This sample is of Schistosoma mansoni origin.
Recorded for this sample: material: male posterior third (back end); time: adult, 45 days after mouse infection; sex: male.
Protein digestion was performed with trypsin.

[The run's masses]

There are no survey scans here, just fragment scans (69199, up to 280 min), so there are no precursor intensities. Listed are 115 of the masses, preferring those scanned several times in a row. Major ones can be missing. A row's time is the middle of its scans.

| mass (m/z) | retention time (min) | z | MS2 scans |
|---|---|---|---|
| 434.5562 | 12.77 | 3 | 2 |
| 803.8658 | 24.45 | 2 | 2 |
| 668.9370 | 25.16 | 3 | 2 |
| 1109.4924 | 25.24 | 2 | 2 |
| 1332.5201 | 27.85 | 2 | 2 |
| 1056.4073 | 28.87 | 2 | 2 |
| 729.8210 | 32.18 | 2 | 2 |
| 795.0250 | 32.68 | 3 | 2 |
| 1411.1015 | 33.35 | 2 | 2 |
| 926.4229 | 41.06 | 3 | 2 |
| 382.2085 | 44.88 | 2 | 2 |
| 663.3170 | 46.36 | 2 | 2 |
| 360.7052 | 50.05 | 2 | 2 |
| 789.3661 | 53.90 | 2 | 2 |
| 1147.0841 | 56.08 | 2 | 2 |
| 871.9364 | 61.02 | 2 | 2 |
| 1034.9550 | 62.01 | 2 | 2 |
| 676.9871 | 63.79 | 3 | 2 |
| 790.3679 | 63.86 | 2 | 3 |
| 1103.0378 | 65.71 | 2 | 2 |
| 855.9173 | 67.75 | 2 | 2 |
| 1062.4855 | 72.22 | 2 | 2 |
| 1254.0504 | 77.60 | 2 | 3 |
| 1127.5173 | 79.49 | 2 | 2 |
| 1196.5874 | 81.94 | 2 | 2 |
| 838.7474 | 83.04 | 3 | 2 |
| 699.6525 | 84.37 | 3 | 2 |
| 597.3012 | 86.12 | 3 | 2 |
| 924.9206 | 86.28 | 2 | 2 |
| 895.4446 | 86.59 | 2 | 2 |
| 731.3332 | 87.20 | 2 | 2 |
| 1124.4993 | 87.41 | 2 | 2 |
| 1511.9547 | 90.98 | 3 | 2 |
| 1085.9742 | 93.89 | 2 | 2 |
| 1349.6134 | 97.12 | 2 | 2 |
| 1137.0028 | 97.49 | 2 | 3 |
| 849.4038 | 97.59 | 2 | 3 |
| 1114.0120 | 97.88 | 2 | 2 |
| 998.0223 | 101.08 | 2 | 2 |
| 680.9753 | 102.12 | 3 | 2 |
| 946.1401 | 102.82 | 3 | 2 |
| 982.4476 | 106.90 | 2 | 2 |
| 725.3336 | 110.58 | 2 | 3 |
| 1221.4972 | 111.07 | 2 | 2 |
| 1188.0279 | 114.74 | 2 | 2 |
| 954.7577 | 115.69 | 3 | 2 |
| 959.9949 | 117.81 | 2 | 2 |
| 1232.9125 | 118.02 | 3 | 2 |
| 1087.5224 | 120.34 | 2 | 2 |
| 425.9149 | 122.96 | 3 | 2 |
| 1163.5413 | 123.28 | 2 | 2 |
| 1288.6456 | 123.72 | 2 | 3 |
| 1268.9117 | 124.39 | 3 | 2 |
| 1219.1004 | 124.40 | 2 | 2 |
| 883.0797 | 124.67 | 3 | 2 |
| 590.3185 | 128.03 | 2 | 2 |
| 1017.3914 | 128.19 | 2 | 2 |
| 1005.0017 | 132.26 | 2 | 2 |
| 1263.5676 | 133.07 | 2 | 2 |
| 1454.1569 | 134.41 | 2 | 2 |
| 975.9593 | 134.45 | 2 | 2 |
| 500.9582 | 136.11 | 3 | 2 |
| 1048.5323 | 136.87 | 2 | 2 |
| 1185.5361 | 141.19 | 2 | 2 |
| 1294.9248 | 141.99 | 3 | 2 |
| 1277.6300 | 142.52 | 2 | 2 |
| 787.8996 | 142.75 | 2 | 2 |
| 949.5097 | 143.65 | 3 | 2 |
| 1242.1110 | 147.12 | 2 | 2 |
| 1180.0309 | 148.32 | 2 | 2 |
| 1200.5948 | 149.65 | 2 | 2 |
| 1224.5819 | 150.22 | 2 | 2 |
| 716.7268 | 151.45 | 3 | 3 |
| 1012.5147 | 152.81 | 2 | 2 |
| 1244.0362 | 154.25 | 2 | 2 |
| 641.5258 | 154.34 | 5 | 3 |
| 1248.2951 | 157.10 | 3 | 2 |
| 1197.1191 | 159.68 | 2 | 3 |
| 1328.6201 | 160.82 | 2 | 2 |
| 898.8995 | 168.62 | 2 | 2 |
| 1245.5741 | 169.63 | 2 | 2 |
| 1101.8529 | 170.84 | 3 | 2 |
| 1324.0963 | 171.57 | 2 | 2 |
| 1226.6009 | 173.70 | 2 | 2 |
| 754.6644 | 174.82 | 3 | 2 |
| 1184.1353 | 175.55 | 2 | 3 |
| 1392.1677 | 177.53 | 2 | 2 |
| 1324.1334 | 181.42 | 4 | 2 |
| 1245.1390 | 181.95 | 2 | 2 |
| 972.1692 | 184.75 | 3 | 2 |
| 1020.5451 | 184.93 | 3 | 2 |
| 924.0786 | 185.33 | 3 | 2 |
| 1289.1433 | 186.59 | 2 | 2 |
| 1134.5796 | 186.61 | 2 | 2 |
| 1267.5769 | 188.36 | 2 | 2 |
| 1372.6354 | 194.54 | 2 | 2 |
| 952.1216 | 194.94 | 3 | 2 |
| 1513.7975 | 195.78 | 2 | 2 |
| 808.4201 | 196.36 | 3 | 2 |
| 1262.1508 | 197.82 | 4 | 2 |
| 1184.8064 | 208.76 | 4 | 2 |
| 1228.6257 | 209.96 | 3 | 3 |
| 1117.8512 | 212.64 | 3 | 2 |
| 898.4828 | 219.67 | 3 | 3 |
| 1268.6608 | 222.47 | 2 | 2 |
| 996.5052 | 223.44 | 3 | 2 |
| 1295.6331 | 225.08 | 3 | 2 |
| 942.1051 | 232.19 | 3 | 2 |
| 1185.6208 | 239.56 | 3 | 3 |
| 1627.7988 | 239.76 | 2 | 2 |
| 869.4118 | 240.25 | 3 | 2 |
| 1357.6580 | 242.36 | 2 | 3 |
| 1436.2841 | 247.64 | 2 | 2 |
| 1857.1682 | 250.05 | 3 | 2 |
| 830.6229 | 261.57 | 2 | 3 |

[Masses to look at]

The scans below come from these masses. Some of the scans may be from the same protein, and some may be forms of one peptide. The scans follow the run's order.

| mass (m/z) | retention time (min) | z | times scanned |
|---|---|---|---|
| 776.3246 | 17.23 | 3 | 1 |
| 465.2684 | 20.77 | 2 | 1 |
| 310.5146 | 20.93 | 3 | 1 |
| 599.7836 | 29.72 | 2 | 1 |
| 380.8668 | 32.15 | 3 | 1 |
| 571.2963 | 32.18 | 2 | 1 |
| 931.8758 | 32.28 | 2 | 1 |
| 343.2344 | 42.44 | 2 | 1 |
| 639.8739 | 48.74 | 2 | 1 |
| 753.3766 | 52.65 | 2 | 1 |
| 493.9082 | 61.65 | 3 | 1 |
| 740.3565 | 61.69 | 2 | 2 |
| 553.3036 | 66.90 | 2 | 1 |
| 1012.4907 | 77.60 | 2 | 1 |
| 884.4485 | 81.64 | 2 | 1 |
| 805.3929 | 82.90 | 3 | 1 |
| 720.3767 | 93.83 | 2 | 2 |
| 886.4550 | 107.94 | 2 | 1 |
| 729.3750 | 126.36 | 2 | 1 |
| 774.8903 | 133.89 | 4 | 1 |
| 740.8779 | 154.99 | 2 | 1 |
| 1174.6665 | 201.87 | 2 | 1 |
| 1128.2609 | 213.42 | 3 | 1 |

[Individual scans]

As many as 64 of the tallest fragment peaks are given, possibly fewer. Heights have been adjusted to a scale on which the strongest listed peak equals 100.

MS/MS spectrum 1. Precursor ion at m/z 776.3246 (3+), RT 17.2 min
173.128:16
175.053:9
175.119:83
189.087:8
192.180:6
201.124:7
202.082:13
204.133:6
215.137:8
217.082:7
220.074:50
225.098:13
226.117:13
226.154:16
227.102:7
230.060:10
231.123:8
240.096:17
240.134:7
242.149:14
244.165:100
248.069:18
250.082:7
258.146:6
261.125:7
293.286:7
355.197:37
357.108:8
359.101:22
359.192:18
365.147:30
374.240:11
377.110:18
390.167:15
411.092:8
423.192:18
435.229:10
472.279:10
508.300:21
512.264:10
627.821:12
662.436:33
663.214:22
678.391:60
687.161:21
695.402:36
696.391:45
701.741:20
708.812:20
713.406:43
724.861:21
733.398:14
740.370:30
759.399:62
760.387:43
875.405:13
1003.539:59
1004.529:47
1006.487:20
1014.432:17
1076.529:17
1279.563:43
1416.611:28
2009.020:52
Ions assigned: a2+ at 220.074, y2-H2O+ at 226.154, b2-H2O+ at 230.060, y2+ at 244.165, b2+ at 248.069, y3-H2O+ at 355.197, b3-H2O+ at 359.101, int SNY at 365.147, b3+ at 377.110, y12++ at 708.812, y15++ at 875.405, y11+ at 1279.563, y12+ at 1416.611
Ranked matches:
#1 C[Carbamidomethyl]SESNYAVHSNSC[Carbamidomethyl]SNKEEPK 0.90
Source protein: Fragile X related 1, frx1 (G4VBN1)

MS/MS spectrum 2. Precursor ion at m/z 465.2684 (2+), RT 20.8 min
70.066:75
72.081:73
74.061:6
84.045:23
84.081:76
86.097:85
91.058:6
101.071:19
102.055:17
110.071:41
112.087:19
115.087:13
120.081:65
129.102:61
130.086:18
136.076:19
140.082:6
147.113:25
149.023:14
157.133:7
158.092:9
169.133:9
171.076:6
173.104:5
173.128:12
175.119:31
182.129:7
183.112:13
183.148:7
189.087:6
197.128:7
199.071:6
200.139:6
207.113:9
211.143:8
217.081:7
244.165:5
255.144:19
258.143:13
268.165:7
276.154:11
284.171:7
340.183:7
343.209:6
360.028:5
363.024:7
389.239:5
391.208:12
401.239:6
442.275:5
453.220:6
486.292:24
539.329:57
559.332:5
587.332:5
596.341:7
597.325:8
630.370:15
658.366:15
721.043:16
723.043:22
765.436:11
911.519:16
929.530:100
Ions assigned: immonium P at 70.066, immonium V at 72.081, immonium R-NH3 at 112.087, immonium F at 120.081, y1-NH3+ at 158.092, y1+ at 175.119, a2+ at 207.113, y2-NH3+ at 255.144, int PVA at 268.165, y3+ at 343.209, b3+ at 391.208, y4+ at 442.275, y5+ at 539.329, a5+ at 559.332, b5+ at 587.332, a6+ at 630.370, b6+ at 658.366, y7-NH3+ at 765.436, p+ at 929.530
Ranked matches:
#1 FSRPVAPR 0.99
Source protein: 40S ribosomal protein S26 (G4VPM7)

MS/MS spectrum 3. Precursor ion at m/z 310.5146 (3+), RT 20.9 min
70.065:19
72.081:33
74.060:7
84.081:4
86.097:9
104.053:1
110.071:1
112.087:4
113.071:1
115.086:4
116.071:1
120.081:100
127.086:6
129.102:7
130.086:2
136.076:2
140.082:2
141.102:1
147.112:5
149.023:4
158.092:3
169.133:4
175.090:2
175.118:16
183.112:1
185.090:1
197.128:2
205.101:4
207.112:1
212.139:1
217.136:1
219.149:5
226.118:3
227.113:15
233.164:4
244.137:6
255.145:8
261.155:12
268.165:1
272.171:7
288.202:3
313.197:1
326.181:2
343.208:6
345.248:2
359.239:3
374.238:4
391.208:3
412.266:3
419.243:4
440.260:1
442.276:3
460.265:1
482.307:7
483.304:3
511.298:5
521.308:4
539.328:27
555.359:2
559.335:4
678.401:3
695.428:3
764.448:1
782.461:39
Same neutral mass as scan 2, in a different charge state and at about the same time. Shared peaks include that scan's b3+, y1+, y3+, y4+ and y5+.
Ions assigned: immonium P at 70.065, immonium V at 72.081, immonium R-NH3 at 112.087, immonium F at 120.081, y1-NH3+ at 158.092, int PV-CO at 169.133, y1+ at 175.118, int PV at 197.128, a2+ at 207.112, y2-NH3+ at 255.145, int PVA at 268.165, y2+ at 272.171, y3-NH3+ at 326.181, y3+ at 343.208, b3+ at 391.208, int SRPV at 440.260, y4+ at 442.276, y5+ at 539.328, y6-NH3+ at 678.401, y6+ at 695.428, y7-H2O+ at 764.448, y7+ at 782.461
Ranked matches:
#1 FSRPVAPR 0.99
Source protein: 40S ribosomal protein S26 (G4VPM7)

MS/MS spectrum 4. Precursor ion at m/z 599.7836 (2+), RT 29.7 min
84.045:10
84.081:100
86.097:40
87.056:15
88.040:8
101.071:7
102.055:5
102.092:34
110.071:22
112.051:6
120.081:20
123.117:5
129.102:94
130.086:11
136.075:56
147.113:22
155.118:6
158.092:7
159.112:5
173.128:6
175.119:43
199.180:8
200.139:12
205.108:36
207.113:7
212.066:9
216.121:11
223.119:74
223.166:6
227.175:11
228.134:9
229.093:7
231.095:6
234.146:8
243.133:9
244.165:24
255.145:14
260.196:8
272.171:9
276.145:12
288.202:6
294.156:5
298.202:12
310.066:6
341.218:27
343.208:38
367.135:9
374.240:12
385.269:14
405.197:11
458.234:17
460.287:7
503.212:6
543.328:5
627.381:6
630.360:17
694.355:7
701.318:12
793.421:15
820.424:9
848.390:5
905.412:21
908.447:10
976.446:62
Ions assigned: none
Ranked matches: no peptide assigned

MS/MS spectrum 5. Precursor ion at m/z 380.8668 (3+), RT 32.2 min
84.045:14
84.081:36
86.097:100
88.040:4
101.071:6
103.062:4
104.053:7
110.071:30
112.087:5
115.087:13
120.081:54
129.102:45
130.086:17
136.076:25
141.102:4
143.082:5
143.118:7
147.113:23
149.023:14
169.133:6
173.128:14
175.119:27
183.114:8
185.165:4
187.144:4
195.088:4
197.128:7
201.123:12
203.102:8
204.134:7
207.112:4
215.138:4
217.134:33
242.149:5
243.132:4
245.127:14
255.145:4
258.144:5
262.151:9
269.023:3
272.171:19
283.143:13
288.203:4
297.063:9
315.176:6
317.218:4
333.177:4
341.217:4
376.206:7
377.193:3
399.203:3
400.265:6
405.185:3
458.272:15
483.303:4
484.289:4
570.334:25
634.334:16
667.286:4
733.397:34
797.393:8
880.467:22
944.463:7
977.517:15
Ions assigned: immonium K-NH3 at 84.081, immonium M at 104.053, immonium R-NH3 at 112.087, immonium F at 120.081, immonium Y at 136.076, a2+ at 169.133, y1+ at 175.119, b2+ at 197.128, y2-NH3+ at 255.145, y2+ at 272.171, y6++ at 399.203, y3+ at 400.265, y4-CH4SO+ at 483.303, y5-CH4SO+ at 570.334, y5+ at 634.334, y6-CH4SO+ at 733.397, y6+ at 797.393, y7-CH4SO+ at 880.467, y7+ at 944.463, y8-CH4SO+ at 977.517
Ranked matches:
#1 VPFYSM[Oxidation]KPR 0.99
Source protein: NADH dehydrogenase [ubiquinone] 1 beta subcomplex subunit 2, mitochondrial (A0A5K4FDZ4)

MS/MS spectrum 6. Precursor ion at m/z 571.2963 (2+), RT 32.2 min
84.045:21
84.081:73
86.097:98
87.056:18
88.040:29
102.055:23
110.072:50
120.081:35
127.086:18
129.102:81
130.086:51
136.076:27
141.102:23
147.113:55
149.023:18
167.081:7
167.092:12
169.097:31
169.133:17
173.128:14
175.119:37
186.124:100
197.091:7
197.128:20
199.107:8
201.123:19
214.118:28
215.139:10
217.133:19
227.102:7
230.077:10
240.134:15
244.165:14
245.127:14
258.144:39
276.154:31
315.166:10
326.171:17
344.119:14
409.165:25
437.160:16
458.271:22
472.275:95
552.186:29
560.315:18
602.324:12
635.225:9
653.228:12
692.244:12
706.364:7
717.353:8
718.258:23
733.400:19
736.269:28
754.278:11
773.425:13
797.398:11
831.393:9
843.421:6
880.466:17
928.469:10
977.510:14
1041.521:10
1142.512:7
Ions assigned: immonium K-NH3 at 84.081, immonium F at 120.081, immonium Y at 136.076, a2+ at 169.133, y1+ at 175.119, b2+ at 197.128, y6-CH4SO+ at 733.400, y6+ at 797.398, y7-CH4SO+ at 880.466, y8+ at 1041.521
Ranked matches:
#1 VPFYSM[Oxidation]KPR at M+1 0.35
Source protein: NADH dehydrogenase [ubiquinone] 1 beta subcomplex subunit 2, mitochondrial (A0A5K4FDZ4), if the peptide is right

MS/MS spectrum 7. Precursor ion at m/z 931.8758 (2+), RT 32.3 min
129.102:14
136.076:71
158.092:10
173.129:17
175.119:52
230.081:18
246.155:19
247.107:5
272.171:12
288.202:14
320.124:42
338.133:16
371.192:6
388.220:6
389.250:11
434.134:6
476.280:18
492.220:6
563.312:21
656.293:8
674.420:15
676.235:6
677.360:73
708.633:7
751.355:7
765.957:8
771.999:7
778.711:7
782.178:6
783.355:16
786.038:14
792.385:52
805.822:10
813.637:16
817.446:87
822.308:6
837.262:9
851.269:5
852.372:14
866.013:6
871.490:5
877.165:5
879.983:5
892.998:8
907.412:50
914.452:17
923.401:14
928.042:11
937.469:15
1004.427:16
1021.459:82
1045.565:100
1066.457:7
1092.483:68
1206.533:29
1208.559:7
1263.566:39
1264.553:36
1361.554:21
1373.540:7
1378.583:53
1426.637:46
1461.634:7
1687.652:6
Ions assigned: none
Ranked matches: no peptide assigned

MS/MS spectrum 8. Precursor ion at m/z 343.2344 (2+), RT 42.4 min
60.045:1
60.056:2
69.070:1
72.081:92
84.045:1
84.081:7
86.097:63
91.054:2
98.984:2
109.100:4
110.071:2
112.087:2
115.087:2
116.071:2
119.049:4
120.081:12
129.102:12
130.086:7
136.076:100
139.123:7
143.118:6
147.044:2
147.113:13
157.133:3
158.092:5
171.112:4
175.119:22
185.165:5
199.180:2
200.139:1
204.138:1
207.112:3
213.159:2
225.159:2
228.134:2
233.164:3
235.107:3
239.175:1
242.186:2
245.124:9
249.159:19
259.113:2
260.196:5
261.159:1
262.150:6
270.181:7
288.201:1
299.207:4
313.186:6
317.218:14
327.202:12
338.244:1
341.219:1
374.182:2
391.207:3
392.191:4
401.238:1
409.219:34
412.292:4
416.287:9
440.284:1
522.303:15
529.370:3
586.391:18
Ions assigned: immonium V at 72.081, immonium K-NH3 at 84.081, immonium L/I at 86.097, a2+ at 129.102, y1-NH3+ at 130.086, int GL-CO at 143.118, y1+ at 147.113, int GL at 171.112, int LV-CO at 185.165, int LV at 213.159, a3+ at 242.186, y2+ at 260.196, b3+ at 270.181, y3-H2O+ at 299.207, y3+ at 317.218, int GLVG at 327.202, y4+ at 416.287, y5+ at 529.370, y6+ at 586.391
Ranked matches:
#1 VGLVGIK 0.99
Source protein: Fragile X related 1, frx1 (G4VBN1)

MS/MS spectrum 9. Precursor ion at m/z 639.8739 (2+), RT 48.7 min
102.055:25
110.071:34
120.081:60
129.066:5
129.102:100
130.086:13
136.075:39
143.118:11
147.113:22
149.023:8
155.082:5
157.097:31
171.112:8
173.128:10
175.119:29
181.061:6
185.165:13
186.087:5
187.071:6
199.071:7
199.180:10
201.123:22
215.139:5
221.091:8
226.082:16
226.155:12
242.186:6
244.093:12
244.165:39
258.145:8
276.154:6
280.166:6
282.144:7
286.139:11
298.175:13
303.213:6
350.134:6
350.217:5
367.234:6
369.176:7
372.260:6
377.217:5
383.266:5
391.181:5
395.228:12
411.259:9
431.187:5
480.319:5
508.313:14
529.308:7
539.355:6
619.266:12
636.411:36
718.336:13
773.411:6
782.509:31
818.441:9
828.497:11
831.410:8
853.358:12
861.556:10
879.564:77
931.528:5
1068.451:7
Ions assigned: immonium E at 102.055, a2+ at 129.102, y1-NH3+ at 130.086, y1+ at 147.113, b2+ at 157.097, y2-H2O+ at 226.155, y2+ at 244.165, a3+ at 258.145, int PSI-H2O at 280.166, int PPS at 282.144, b3+ at 286.139, int PSI at 298.175, y3+ at 372.260, int PPSI at 395.228, int PSIL at 411.259, int PPSIL at 508.313, int PSILK at 539.355, int PPSILK at 636.411, y7+ at 782.509, y8-H2O+ at 861.556, y8+ at 879.564
Ranked matches:
#1 GVENPPSILKPK 0.99
Source protein: Fragile X related 1, frx1 (G4VBN1)

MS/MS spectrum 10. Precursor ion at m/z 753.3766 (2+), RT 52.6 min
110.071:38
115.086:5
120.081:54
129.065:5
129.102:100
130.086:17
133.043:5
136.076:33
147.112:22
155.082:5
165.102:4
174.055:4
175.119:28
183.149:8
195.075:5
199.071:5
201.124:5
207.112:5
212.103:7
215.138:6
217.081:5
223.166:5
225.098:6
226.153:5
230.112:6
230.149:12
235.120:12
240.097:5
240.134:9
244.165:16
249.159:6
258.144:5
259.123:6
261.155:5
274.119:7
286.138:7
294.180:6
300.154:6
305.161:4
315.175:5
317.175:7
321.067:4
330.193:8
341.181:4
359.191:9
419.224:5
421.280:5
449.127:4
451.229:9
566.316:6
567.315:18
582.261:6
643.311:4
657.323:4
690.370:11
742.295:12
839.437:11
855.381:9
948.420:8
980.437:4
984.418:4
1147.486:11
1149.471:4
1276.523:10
Ions assigned: immonium H at 110.071, immonium F at 120.081, y1-H2O+ at 129.102, y1-NH3+ at 130.086, y1+ at 147.112, y2-H2O+ at 226.153, b2+ at 235.120, y2+ at 244.165, b3-H2O+ at 330.193, y8+ at 839.437, b9-H2O+ at 948.420
Ranked matches:
#1 HPIFGDPSDAPQPK 0.90
Source protein: Putative arsenite-resistance protein 2 (A0A3Q0KRJ7)

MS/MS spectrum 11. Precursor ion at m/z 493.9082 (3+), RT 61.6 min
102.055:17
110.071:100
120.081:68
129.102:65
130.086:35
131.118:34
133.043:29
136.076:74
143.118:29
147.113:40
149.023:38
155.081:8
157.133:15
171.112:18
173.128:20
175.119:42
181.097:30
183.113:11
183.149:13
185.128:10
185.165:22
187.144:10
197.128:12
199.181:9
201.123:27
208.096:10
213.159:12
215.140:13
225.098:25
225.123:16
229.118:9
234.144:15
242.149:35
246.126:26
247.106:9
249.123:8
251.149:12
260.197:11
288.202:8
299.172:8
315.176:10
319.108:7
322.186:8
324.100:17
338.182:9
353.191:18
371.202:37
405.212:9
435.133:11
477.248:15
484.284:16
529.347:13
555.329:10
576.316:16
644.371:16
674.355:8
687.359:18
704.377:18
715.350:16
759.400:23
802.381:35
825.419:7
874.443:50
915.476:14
Ions assigned: immonium H at 110.071, y1-H2O+ at 129.102, y1-NH3+ at 130.086, immonium C(cam) at 133.043, immonium Y at 136.076, y1+ at 147.113, b2-NH3+ at 225.123, y2+ at 234.144, b2+ at 242.149, int SC[Carbamidomethyl]A at 319.108, int AIH at 322.186, int IHS at 338.182, y3-H2O+ at 353.191, y3+ at 371.202, b3+ at 405.212, y4+ at 484.284, y5+ at 555.329, y6+ at 715.350, y7+ at 802.381, y8+ at 915.476
Ranked matches:
#1 LQYC[Carbamidomethyl]ISC[Carbamidomethyl]AIHSK 0.99
Source protein: 40S ribosomal protein S26 (G4VPM7)

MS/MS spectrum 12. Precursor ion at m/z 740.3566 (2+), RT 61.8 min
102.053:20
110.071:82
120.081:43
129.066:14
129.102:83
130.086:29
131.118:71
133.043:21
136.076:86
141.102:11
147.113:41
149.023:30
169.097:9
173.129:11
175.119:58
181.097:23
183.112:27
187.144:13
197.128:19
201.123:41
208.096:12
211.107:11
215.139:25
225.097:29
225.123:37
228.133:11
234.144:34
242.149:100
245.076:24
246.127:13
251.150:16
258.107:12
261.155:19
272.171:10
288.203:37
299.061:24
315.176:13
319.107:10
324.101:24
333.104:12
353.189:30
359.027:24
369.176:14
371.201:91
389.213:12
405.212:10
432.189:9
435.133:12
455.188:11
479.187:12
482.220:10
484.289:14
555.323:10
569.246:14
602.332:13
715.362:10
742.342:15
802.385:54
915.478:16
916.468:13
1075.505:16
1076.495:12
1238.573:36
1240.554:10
The same neutral mass as scan 11, at another charge and at about the same time. The peaks in common include that scan's y1+, y2+, y3+, y4+, y5+, y6+, y7+ and y8+.
Ions assigned: immonium H at 110.071, y1-H2O+ at 129.102, y1-NH3+ at 130.086, immonium C(cam) at 133.043, immonium Y at 136.076, y1+ at 147.113, int IS-CO at 173.129, int IS-H2O at 183.112, int IS at 201.123, int HS at 225.097, b2-NH3+ at 225.123, y2+ at 234.144, b2+ at 242.149, int IH at 251.150, int SC[Carbamidomethyl]A at 319.107, int YC[Carbamidomethyl] at 324.101, y3-H2O+ at 353.189, y3+ at 371.201, b3+ at 405.212, int ISC[Carbamidomethyl]A at 432.189, int C[Carbamidomethyl]AIH at 482.220, y4+ at 484.289, y5+ at 555.323, y6+ at 715.362, y7+ at 802.385, y8+ at 915.478, y9+ at 1075.505, y10+ at 1238.573
Ranked matches:
#1 LQYC[Carbamidomethyl]ISC[Carbamidomethyl]AIHSK 0.99
Source protein: 40S ribosomal protein S26 (G4VPM7)

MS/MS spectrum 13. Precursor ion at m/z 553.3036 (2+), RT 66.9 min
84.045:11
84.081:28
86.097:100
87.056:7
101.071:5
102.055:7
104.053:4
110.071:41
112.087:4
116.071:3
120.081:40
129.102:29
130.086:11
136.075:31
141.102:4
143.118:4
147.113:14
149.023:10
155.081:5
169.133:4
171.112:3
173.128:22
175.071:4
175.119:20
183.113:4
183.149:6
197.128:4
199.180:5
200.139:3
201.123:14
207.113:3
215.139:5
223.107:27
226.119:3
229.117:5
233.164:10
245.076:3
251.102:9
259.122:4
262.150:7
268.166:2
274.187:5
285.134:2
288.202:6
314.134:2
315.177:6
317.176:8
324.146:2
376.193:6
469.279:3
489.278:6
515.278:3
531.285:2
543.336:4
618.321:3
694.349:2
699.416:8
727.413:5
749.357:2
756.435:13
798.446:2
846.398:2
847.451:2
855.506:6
Ions assigned: immonium L/I at 86.097, immonium R-NH3 at 112.087, immonium Y at 136.075, y1+ at 175.119, a2+ at 223.107, b2+ at 251.102, int GPI at 268.166, y4+ at 376.193, y5+ at 489.278, y7+ at 699.416, y8+ at 756.435, y9+ at 855.506
Ranked matches:
#1 SYVGPILGSGR 0.99
Source protein: Fragile X related 1, frx1 (G4VBN1)

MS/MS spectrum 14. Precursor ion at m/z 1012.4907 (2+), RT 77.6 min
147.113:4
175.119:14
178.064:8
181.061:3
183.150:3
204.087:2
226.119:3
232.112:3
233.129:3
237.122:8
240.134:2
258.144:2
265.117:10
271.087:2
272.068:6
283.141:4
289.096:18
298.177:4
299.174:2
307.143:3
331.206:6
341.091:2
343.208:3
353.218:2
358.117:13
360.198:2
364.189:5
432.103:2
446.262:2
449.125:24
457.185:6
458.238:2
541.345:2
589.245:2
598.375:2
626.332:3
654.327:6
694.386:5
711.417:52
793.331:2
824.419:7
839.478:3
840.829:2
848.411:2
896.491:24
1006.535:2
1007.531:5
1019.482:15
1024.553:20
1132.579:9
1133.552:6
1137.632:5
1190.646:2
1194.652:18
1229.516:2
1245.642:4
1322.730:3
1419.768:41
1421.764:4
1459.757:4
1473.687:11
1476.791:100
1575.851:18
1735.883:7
Ions assigned: y1+ at 175.119, int PQ at 226.119, b2-H2O+ at 271.087, b2-NH3+ at 272.068, int GPQ at 283.141, b2+ at 289.096, int QGI at 299.174, y3+ at 331.206, b3-NH3+ at 432.103, b3+ at 449.125, y5+ at 541.345, y6+ at 598.375, y7-NH3+ at 694.386, y7+ at 711.417, y8+ at 839.478, y9+ at 896.491, y10-NH3+ at 1007.531, y10+ at 1024.553, y11+ at 1137.632, y12+ at 1194.652, y13+ at 1322.730, y14+ at 1419.768, y15-NH3+ at 1459.757, y15+ at 1476.791, y16+ at 1575.851, y17+ at 1735.883
Ranked matches:
#1 C[Carbamidomethyl]QC[Carbamidomethyl]VGPQGIQGQP[Oxidation]GPIGVR 0.90
Source protein: Collagen IV NC1 domain-containing protein (A0A5K4EZW0)

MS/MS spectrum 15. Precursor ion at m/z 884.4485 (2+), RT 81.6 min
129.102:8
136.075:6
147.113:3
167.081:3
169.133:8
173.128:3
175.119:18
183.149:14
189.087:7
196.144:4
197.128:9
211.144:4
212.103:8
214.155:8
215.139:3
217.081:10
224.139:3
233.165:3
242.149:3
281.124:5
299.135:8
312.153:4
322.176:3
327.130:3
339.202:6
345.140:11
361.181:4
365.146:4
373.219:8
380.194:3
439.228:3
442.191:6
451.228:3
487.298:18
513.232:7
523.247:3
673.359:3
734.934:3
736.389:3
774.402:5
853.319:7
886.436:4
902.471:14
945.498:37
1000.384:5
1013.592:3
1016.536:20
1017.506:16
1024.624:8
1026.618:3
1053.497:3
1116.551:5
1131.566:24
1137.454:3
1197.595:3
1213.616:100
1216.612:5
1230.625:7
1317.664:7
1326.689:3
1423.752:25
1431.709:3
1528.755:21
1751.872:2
Ions assigned: int PV-CO at 169.133, y1+ at 175.119, int PI-CO at 183.149, a2+ at 189.087, int PV at 197.128, int PI at 211.144, int QI-CO at 214.155, b2+ at 217.081, int QI at 242.149, int PVD at 312.153, b3-H2O+ at 327.130, int QPI at 339.202, b3+ at 345.140, b4+ at 442.191, y4+ at 487.298, y6+ at 673.359, y7+ at 774.402, y8+ at 902.471, y9+ at 1017.506, y10+ at 1116.551, y11+ at 1213.616, y12+ at 1326.689, y13+ at 1423.752
Ranked matches:
#1 SEQPIPVDQTADQIAR 0.99
Source protein: Collagen IV NC1 domain-containing protein (A0A5K4EZW0)

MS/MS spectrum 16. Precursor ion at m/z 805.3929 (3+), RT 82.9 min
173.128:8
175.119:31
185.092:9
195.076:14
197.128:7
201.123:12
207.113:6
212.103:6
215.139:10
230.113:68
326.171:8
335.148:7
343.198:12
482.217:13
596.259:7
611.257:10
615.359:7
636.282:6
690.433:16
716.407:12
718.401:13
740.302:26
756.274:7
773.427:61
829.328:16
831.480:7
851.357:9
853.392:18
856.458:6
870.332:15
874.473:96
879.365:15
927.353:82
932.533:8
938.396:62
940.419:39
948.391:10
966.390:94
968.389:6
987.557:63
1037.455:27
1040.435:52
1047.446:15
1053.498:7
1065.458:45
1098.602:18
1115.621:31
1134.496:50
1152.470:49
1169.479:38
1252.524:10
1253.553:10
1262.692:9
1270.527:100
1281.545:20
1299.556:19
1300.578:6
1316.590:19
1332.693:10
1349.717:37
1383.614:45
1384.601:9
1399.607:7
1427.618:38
Ions assigned: y1+ at 175.119, b2+ at 185.092, int LT-H2O at 197.128, int TQ-H2O at 212.103, int LT at 215.139, int TQ at 230.113, int QLT at 343.198, y5+ at 615.359, y6+ at 716.407, y7+ at 773.427, b7+ at 829.328, y8-H2O+ at 856.458, y8+ at 874.473, a8+ at 938.396, b8+ at 966.390, y9+ at 987.557, b9-H2O+ at 1047.446, b9+ at 1065.458, y10+ at 1115.621, y11+ at 1262.692, b11-H2O+ at 1281.545, b11+ at 1299.556, y12-NH3+ at 1332.693, y12+ at 1349.717, b12+ at 1427.618
Ranked matches:
#1 SPEDDREHVSFQLTGTQQAIR 0.99
Source protein: Fragile X related 1, frx1 (G4VBN1)

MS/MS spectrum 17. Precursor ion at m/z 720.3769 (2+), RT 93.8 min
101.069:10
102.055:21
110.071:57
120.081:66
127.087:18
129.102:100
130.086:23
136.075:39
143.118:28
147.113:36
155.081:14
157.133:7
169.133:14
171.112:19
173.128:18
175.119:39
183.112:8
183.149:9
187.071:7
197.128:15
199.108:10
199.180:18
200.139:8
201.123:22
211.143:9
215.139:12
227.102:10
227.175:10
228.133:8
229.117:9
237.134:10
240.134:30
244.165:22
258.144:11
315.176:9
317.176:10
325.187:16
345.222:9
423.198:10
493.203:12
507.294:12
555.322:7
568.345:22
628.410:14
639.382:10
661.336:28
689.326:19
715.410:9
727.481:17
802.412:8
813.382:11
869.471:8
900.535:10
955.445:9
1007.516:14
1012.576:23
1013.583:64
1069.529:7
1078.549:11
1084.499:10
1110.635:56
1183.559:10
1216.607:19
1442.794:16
Ions assigned: immonium E at 102.055, y1+ at 175.119, y3+ at 345.222, y11++ at 555.322, y6+ at 628.410, y7+ at 727.481, y10+ at 1012.576
Ranked matches:
#1 GSEGPP[Oxidation]GDVGLIGLR 0.40
Source protein: Collagen IV NC1 domain-containing protein (A0A5K4EZW0), if the peptide is right

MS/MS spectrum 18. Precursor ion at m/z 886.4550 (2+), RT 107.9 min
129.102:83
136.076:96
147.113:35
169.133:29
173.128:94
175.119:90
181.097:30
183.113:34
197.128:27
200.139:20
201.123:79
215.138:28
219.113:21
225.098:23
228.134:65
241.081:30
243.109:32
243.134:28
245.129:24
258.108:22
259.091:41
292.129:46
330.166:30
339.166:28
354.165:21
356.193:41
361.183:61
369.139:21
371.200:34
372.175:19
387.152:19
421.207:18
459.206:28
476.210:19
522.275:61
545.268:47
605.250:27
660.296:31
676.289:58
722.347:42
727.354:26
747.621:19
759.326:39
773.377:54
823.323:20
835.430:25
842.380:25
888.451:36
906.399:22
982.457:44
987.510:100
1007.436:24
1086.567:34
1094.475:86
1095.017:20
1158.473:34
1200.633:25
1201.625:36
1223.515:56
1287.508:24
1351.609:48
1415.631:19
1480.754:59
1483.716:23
Ions assigned: y1-H2O+ at 129.102, y1+ at 147.113, a2+ at 173.128, b2-H2O+ at 183.113, b2+ at 201.123, b3+ at 330.166, int LEE-H2O at 354.165, y3+ at 371.200, int LEE at 372.175, b4+ at 459.206, y5+ at 545.268, y6+ at 660.296, y7+ at 773.377, y9+ at 987.510, y10+ at 1086.567, y11+ at 1200.633
Ranked matches:
#1 SLEELNVTLLDSSHSK 0.99
Source protein: Fragile X related 1, frx1 (G4VBN1)

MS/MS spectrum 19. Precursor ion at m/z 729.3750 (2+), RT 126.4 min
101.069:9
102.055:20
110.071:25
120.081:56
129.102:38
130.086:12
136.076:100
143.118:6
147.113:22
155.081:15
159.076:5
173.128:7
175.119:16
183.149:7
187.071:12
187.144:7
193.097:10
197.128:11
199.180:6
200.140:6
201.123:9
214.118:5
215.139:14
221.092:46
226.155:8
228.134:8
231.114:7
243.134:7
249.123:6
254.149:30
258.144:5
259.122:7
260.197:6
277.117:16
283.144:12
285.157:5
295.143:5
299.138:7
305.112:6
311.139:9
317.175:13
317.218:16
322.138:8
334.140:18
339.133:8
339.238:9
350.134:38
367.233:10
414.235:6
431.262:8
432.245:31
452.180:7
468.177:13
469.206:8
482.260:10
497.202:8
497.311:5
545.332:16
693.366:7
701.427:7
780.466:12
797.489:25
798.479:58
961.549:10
Ions assigned: immonium E at 102.055, immonium F at 120.081, y1-H2O+ at 129.102, y1-NH3+ at 130.086, immonium Y at 136.076, y1+ at 147.113, int PG at 155.081, int GE-CO at 159.076, int GE at 187.071, a2+ at 193.097, b2+ at 221.092, int EF-CO at 249.123, int PGV at 254.149, y2+ at 260.197, int EF at 277.117, int FY-CO at 283.144, int FY at 311.139, y3+ at 317.218, a3+ at 322.138, int GEF at 334.140, b3+ at 350.134, int PGVI at 367.233, y4-H2O+ at 414.235, y4+ at 432.245, a4+ at 469.206, int PGVIN[Deamidated] at 482.260, b4+ at 497.202, y5+ at 545.332, y8+ at 798.479
Ranked matches:
#1 YGEFYPGVIN[Deamidated]GLK 0.90
Source protein: Fragile X related 1, frx1 (G4VBN1)

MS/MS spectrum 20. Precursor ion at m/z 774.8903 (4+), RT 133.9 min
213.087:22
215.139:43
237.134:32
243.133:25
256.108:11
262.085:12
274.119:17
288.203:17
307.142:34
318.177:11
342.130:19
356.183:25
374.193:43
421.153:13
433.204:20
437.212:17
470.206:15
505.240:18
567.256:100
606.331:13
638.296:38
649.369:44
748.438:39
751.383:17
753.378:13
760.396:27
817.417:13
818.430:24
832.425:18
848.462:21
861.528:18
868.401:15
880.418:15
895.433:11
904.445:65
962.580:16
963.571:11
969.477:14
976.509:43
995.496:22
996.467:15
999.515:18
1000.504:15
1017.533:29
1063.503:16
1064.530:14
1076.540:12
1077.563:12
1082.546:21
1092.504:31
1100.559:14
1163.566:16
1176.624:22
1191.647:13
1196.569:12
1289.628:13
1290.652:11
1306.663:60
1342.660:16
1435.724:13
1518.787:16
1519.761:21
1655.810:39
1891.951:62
Ions assigned: b2+ at 237.134, y2+ at 307.142, int PDE at 342.130, b3-H2O+ at 356.183, b3+ at 374.193, int PYC[Carbamidomethyl] at 421.153, int HAID at 437.212, y3+ at 470.206, y4+ at 567.256, y5+ at 638.296, y6+ at 751.383, b15++ at 832.425, y7+ at 880.418, y9+ at 1092.504, b20-NH3++ at 1100.559, b12+ at 1342.660, b17+ at 1891.951
Ranked matches:
#1 VHHPNLSVSSFHIHAIDIPDELAPYC[Carbamidomethyl]K 0.99
Source protein: Fragile X related 1, frx1 (G4VBN1)

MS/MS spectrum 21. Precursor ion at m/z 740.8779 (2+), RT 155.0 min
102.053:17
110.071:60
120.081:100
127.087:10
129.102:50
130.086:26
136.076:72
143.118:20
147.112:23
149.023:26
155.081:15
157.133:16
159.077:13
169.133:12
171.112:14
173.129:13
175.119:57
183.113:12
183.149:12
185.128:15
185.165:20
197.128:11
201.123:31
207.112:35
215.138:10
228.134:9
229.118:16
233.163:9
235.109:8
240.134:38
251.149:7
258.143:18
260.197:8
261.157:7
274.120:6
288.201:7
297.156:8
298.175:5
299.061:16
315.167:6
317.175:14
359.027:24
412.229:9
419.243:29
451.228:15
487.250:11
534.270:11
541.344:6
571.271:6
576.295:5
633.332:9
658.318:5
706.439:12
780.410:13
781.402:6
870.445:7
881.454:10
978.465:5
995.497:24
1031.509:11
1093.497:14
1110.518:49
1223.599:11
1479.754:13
Ions assigned: immonium F at 120.081, b2+ at 159.077, y1+ at 175.119, b3-H2O+ at 240.134, b3+ at 258.143, y2+ at 288.201, y3+ at 419.243, y4+ at 534.270, y5+ at 633.332, y6+ at 780.410, y7+ at 881.454, y8-NH3+ at 978.465, y8+ at 995.497, y9-NH3+ at 1093.497, y9+ at 1110.518, y10+ at 1223.599
Ranked matches:
#1 ASVIDNTFVDMLR 0.99
Source protein: Fragile X related 1, frx1 (G4VBN1)

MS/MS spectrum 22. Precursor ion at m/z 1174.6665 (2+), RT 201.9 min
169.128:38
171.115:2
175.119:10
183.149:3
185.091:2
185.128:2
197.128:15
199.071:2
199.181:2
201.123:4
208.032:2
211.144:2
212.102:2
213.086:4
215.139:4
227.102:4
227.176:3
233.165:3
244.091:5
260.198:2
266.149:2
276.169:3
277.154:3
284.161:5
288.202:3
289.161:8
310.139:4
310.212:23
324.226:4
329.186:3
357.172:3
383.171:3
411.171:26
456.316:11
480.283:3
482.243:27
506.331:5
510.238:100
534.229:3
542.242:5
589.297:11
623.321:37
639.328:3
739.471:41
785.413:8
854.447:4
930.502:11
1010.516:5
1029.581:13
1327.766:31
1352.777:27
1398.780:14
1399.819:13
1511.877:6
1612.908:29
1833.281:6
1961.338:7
Ions assigned: int LP-CO at 183.149, int SP at 185.091, int LA at 185.128, int PV at 197.128, int LI-CO at 199.181, int LP at 211.144, int PD at 213.086, int IT at 215.139, int LI at 227.176, y2+ at 260.198, int PVS-H2O at 266.149, int FK at 276.169, int PVS at 284.161, int LPV at 310.212, a4+ at 383.171, b4+ at 411.171, y4+ at 456.316, int PVSPV at 480.283, a5+ at 482.243, b5+ at 510.238, int PDTFK at 589.297, b6+ at 623.321, y7+ at 739.471, y12+ at 1327.766, y13+ at 1398.780, y14+ at 1511.877, y15+ at 1612.908
Ranked matches:
#1 C[Pyro-carbamidomethyl]GLPVLITLAPDTFKPVSPVIK 0.35
Source protein: Fragile X related 1, frx1 (G4VBN1), if the peptide is right

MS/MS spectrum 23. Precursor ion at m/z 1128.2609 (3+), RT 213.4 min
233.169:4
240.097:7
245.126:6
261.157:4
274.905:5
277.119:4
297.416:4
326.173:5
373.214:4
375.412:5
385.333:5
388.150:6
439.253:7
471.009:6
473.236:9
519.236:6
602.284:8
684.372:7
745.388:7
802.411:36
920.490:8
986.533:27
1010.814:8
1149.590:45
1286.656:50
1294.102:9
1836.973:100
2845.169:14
Ions assigned: int PF at 245.126, int FL at 261.157, int EF at 277.119, int IPLD at 439.253, int PFVE at 473.236, y7+ at 745.388, y8+ at 802.411, y10+ at 986.533, y11+ at 1149.590, y12+ at 1286.656
Ranked matches:
#1 LNQQSPFVEEFLIPLDLIHYAIGAQGSNIR 0.60
Source protein: Fragile X related 1, frx1 (G4VBN1), if the peptide is right

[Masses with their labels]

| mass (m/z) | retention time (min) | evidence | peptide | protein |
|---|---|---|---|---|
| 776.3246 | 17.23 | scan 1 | C[Carbamidomethyl]SESNYAVHSNSC[Carbamidomethyl]SNKEEPK | Fragile X related 1, frx1 (G4VBN1) |
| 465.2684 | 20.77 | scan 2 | FSRPVAPR | 40S ribosomal protein S26 (G4VPM7) |
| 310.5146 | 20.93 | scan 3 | FSRPVAPR | 40S ribosomal protein S26 (G4VPM7) |
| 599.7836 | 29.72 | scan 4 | unknown | - |
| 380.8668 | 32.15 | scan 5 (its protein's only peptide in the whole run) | VPFYSM[Oxidation]KPR | NADH dehydrogenase [ubiquinone] 1 beta subcomplex subunit 2, mitochondrial (A0A5K4FDZ4) (rests on one peptide) |
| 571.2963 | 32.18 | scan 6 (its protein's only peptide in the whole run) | VPFYSM[Oxidation]KPR at M+1 (only a guess) | NADH dehydrogenase [ubiquinone] 1 beta subcomplex subunit 2, mitochondrial (A0A5K4FDZ4), if the peptide is right (rests on one peptide) |
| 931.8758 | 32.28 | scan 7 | unknown | - |
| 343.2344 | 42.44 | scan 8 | VGLVGIK | Fragile X related 1, frx1 (G4VBN1) |
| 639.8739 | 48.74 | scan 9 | GVENPPSILKPK | Fragile X related 1, frx1 (G4VBN1) |
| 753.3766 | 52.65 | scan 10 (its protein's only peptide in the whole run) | HPIFGDPSDAPQPK | Putative arsenite-resistance protein 2 (A0A3Q0KRJ7) (rests on one peptide) |
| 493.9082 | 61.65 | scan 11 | LQYC[Carbamidomethyl]ISC[Carbamidomethyl]AIHSK | 40S ribosomal protein S26 (G4VPM7) |
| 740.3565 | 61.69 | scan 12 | LQYC[Carbamidomethyl]ISC[Carbamidomethyl]AIHSK | 40S ribosomal protein S26 (G4VPM7) |
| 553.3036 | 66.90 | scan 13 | SYVGPILGSGR | Fragile X related 1, frx1 (G4VBN1) |
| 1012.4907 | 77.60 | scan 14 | C[Carbamidomethyl]QC[Carbamidomethyl]VGPQGIQGQP[Oxidation]GPIGVR | Collagen IV NC1 domain-containing protein (A0A5K4EZW0) |
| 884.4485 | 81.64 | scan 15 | SEQPIPVDQTADQIAR | Collagen IV NC1 domain-containing protein (A0A5K4EZW0) |
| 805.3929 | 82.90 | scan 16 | SPEDDREHVSFQLTGTQQAIR | Fragile X related 1, frx1 (G4VBN1) |
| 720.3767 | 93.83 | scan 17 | GSEGPP[Oxidation]GDVGLIGLR (only a guess) | Collagen IV NC1 domain-containing protein (A0A5K4EZW0), if the peptide is right |
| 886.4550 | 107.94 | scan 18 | SLEELNVTLLDSSHSK | Fragile X related 1, frx1 (G4VBN1) |
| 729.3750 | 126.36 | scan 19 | YGEFYPGVIN[Deamidated]GLK | Fragile X related 1, frx1 (G4VBN1) |
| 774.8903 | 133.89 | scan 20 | VHHPNLSVSSFHIHAIDIPDELAPYC[Carbamidomethyl]K | Fragile X related 1, frx1 (G4VBN1) |
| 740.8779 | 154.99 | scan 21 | ASVIDNTFVDMLR | Fragile X related 1, frx1 (G4VBN1) |
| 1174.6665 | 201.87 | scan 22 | C[Pyro-carbamidomethyl]GLPVLITLAPDTFKPVSPVIK (only a guess) | Fragile X related 1, frx1 (G4VBN1), if the peptide is right |
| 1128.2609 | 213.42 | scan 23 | LNQQSPFVEEFLIPLDLIHYAIGAQGSNIR (uncertain) | Fragile X related 1, frx1 (G4VBN1), if the peptide is right |

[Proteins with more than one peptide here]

- Scans 1, 8, 9, 13, 16, 18, 19, 20 and 21: 9 peptides of Fragile X related 1, frx1 (G4VBN1). These scans cover residues 16-44, 166-192, 250-262, 361-371, 381-387, 391-411, 432-443 and 481-500 of its 598 residues. Scans 22 and 23 may belong here too.
- Scans 2, 3, 11 and 12: 2 peptides of 40S ribosomal protein S26 (G4VPM7). These scans cover residues 72-83 and 106-113 of its 114 residues.
- Scans 14 and 15: 2 peptides of Collagen IV NC1 domain-containing protein (A0A5K4EZW0). These scans cover residues 49-67 and 1636-1651 of its 1777 residues. Scan 17 may belong here too.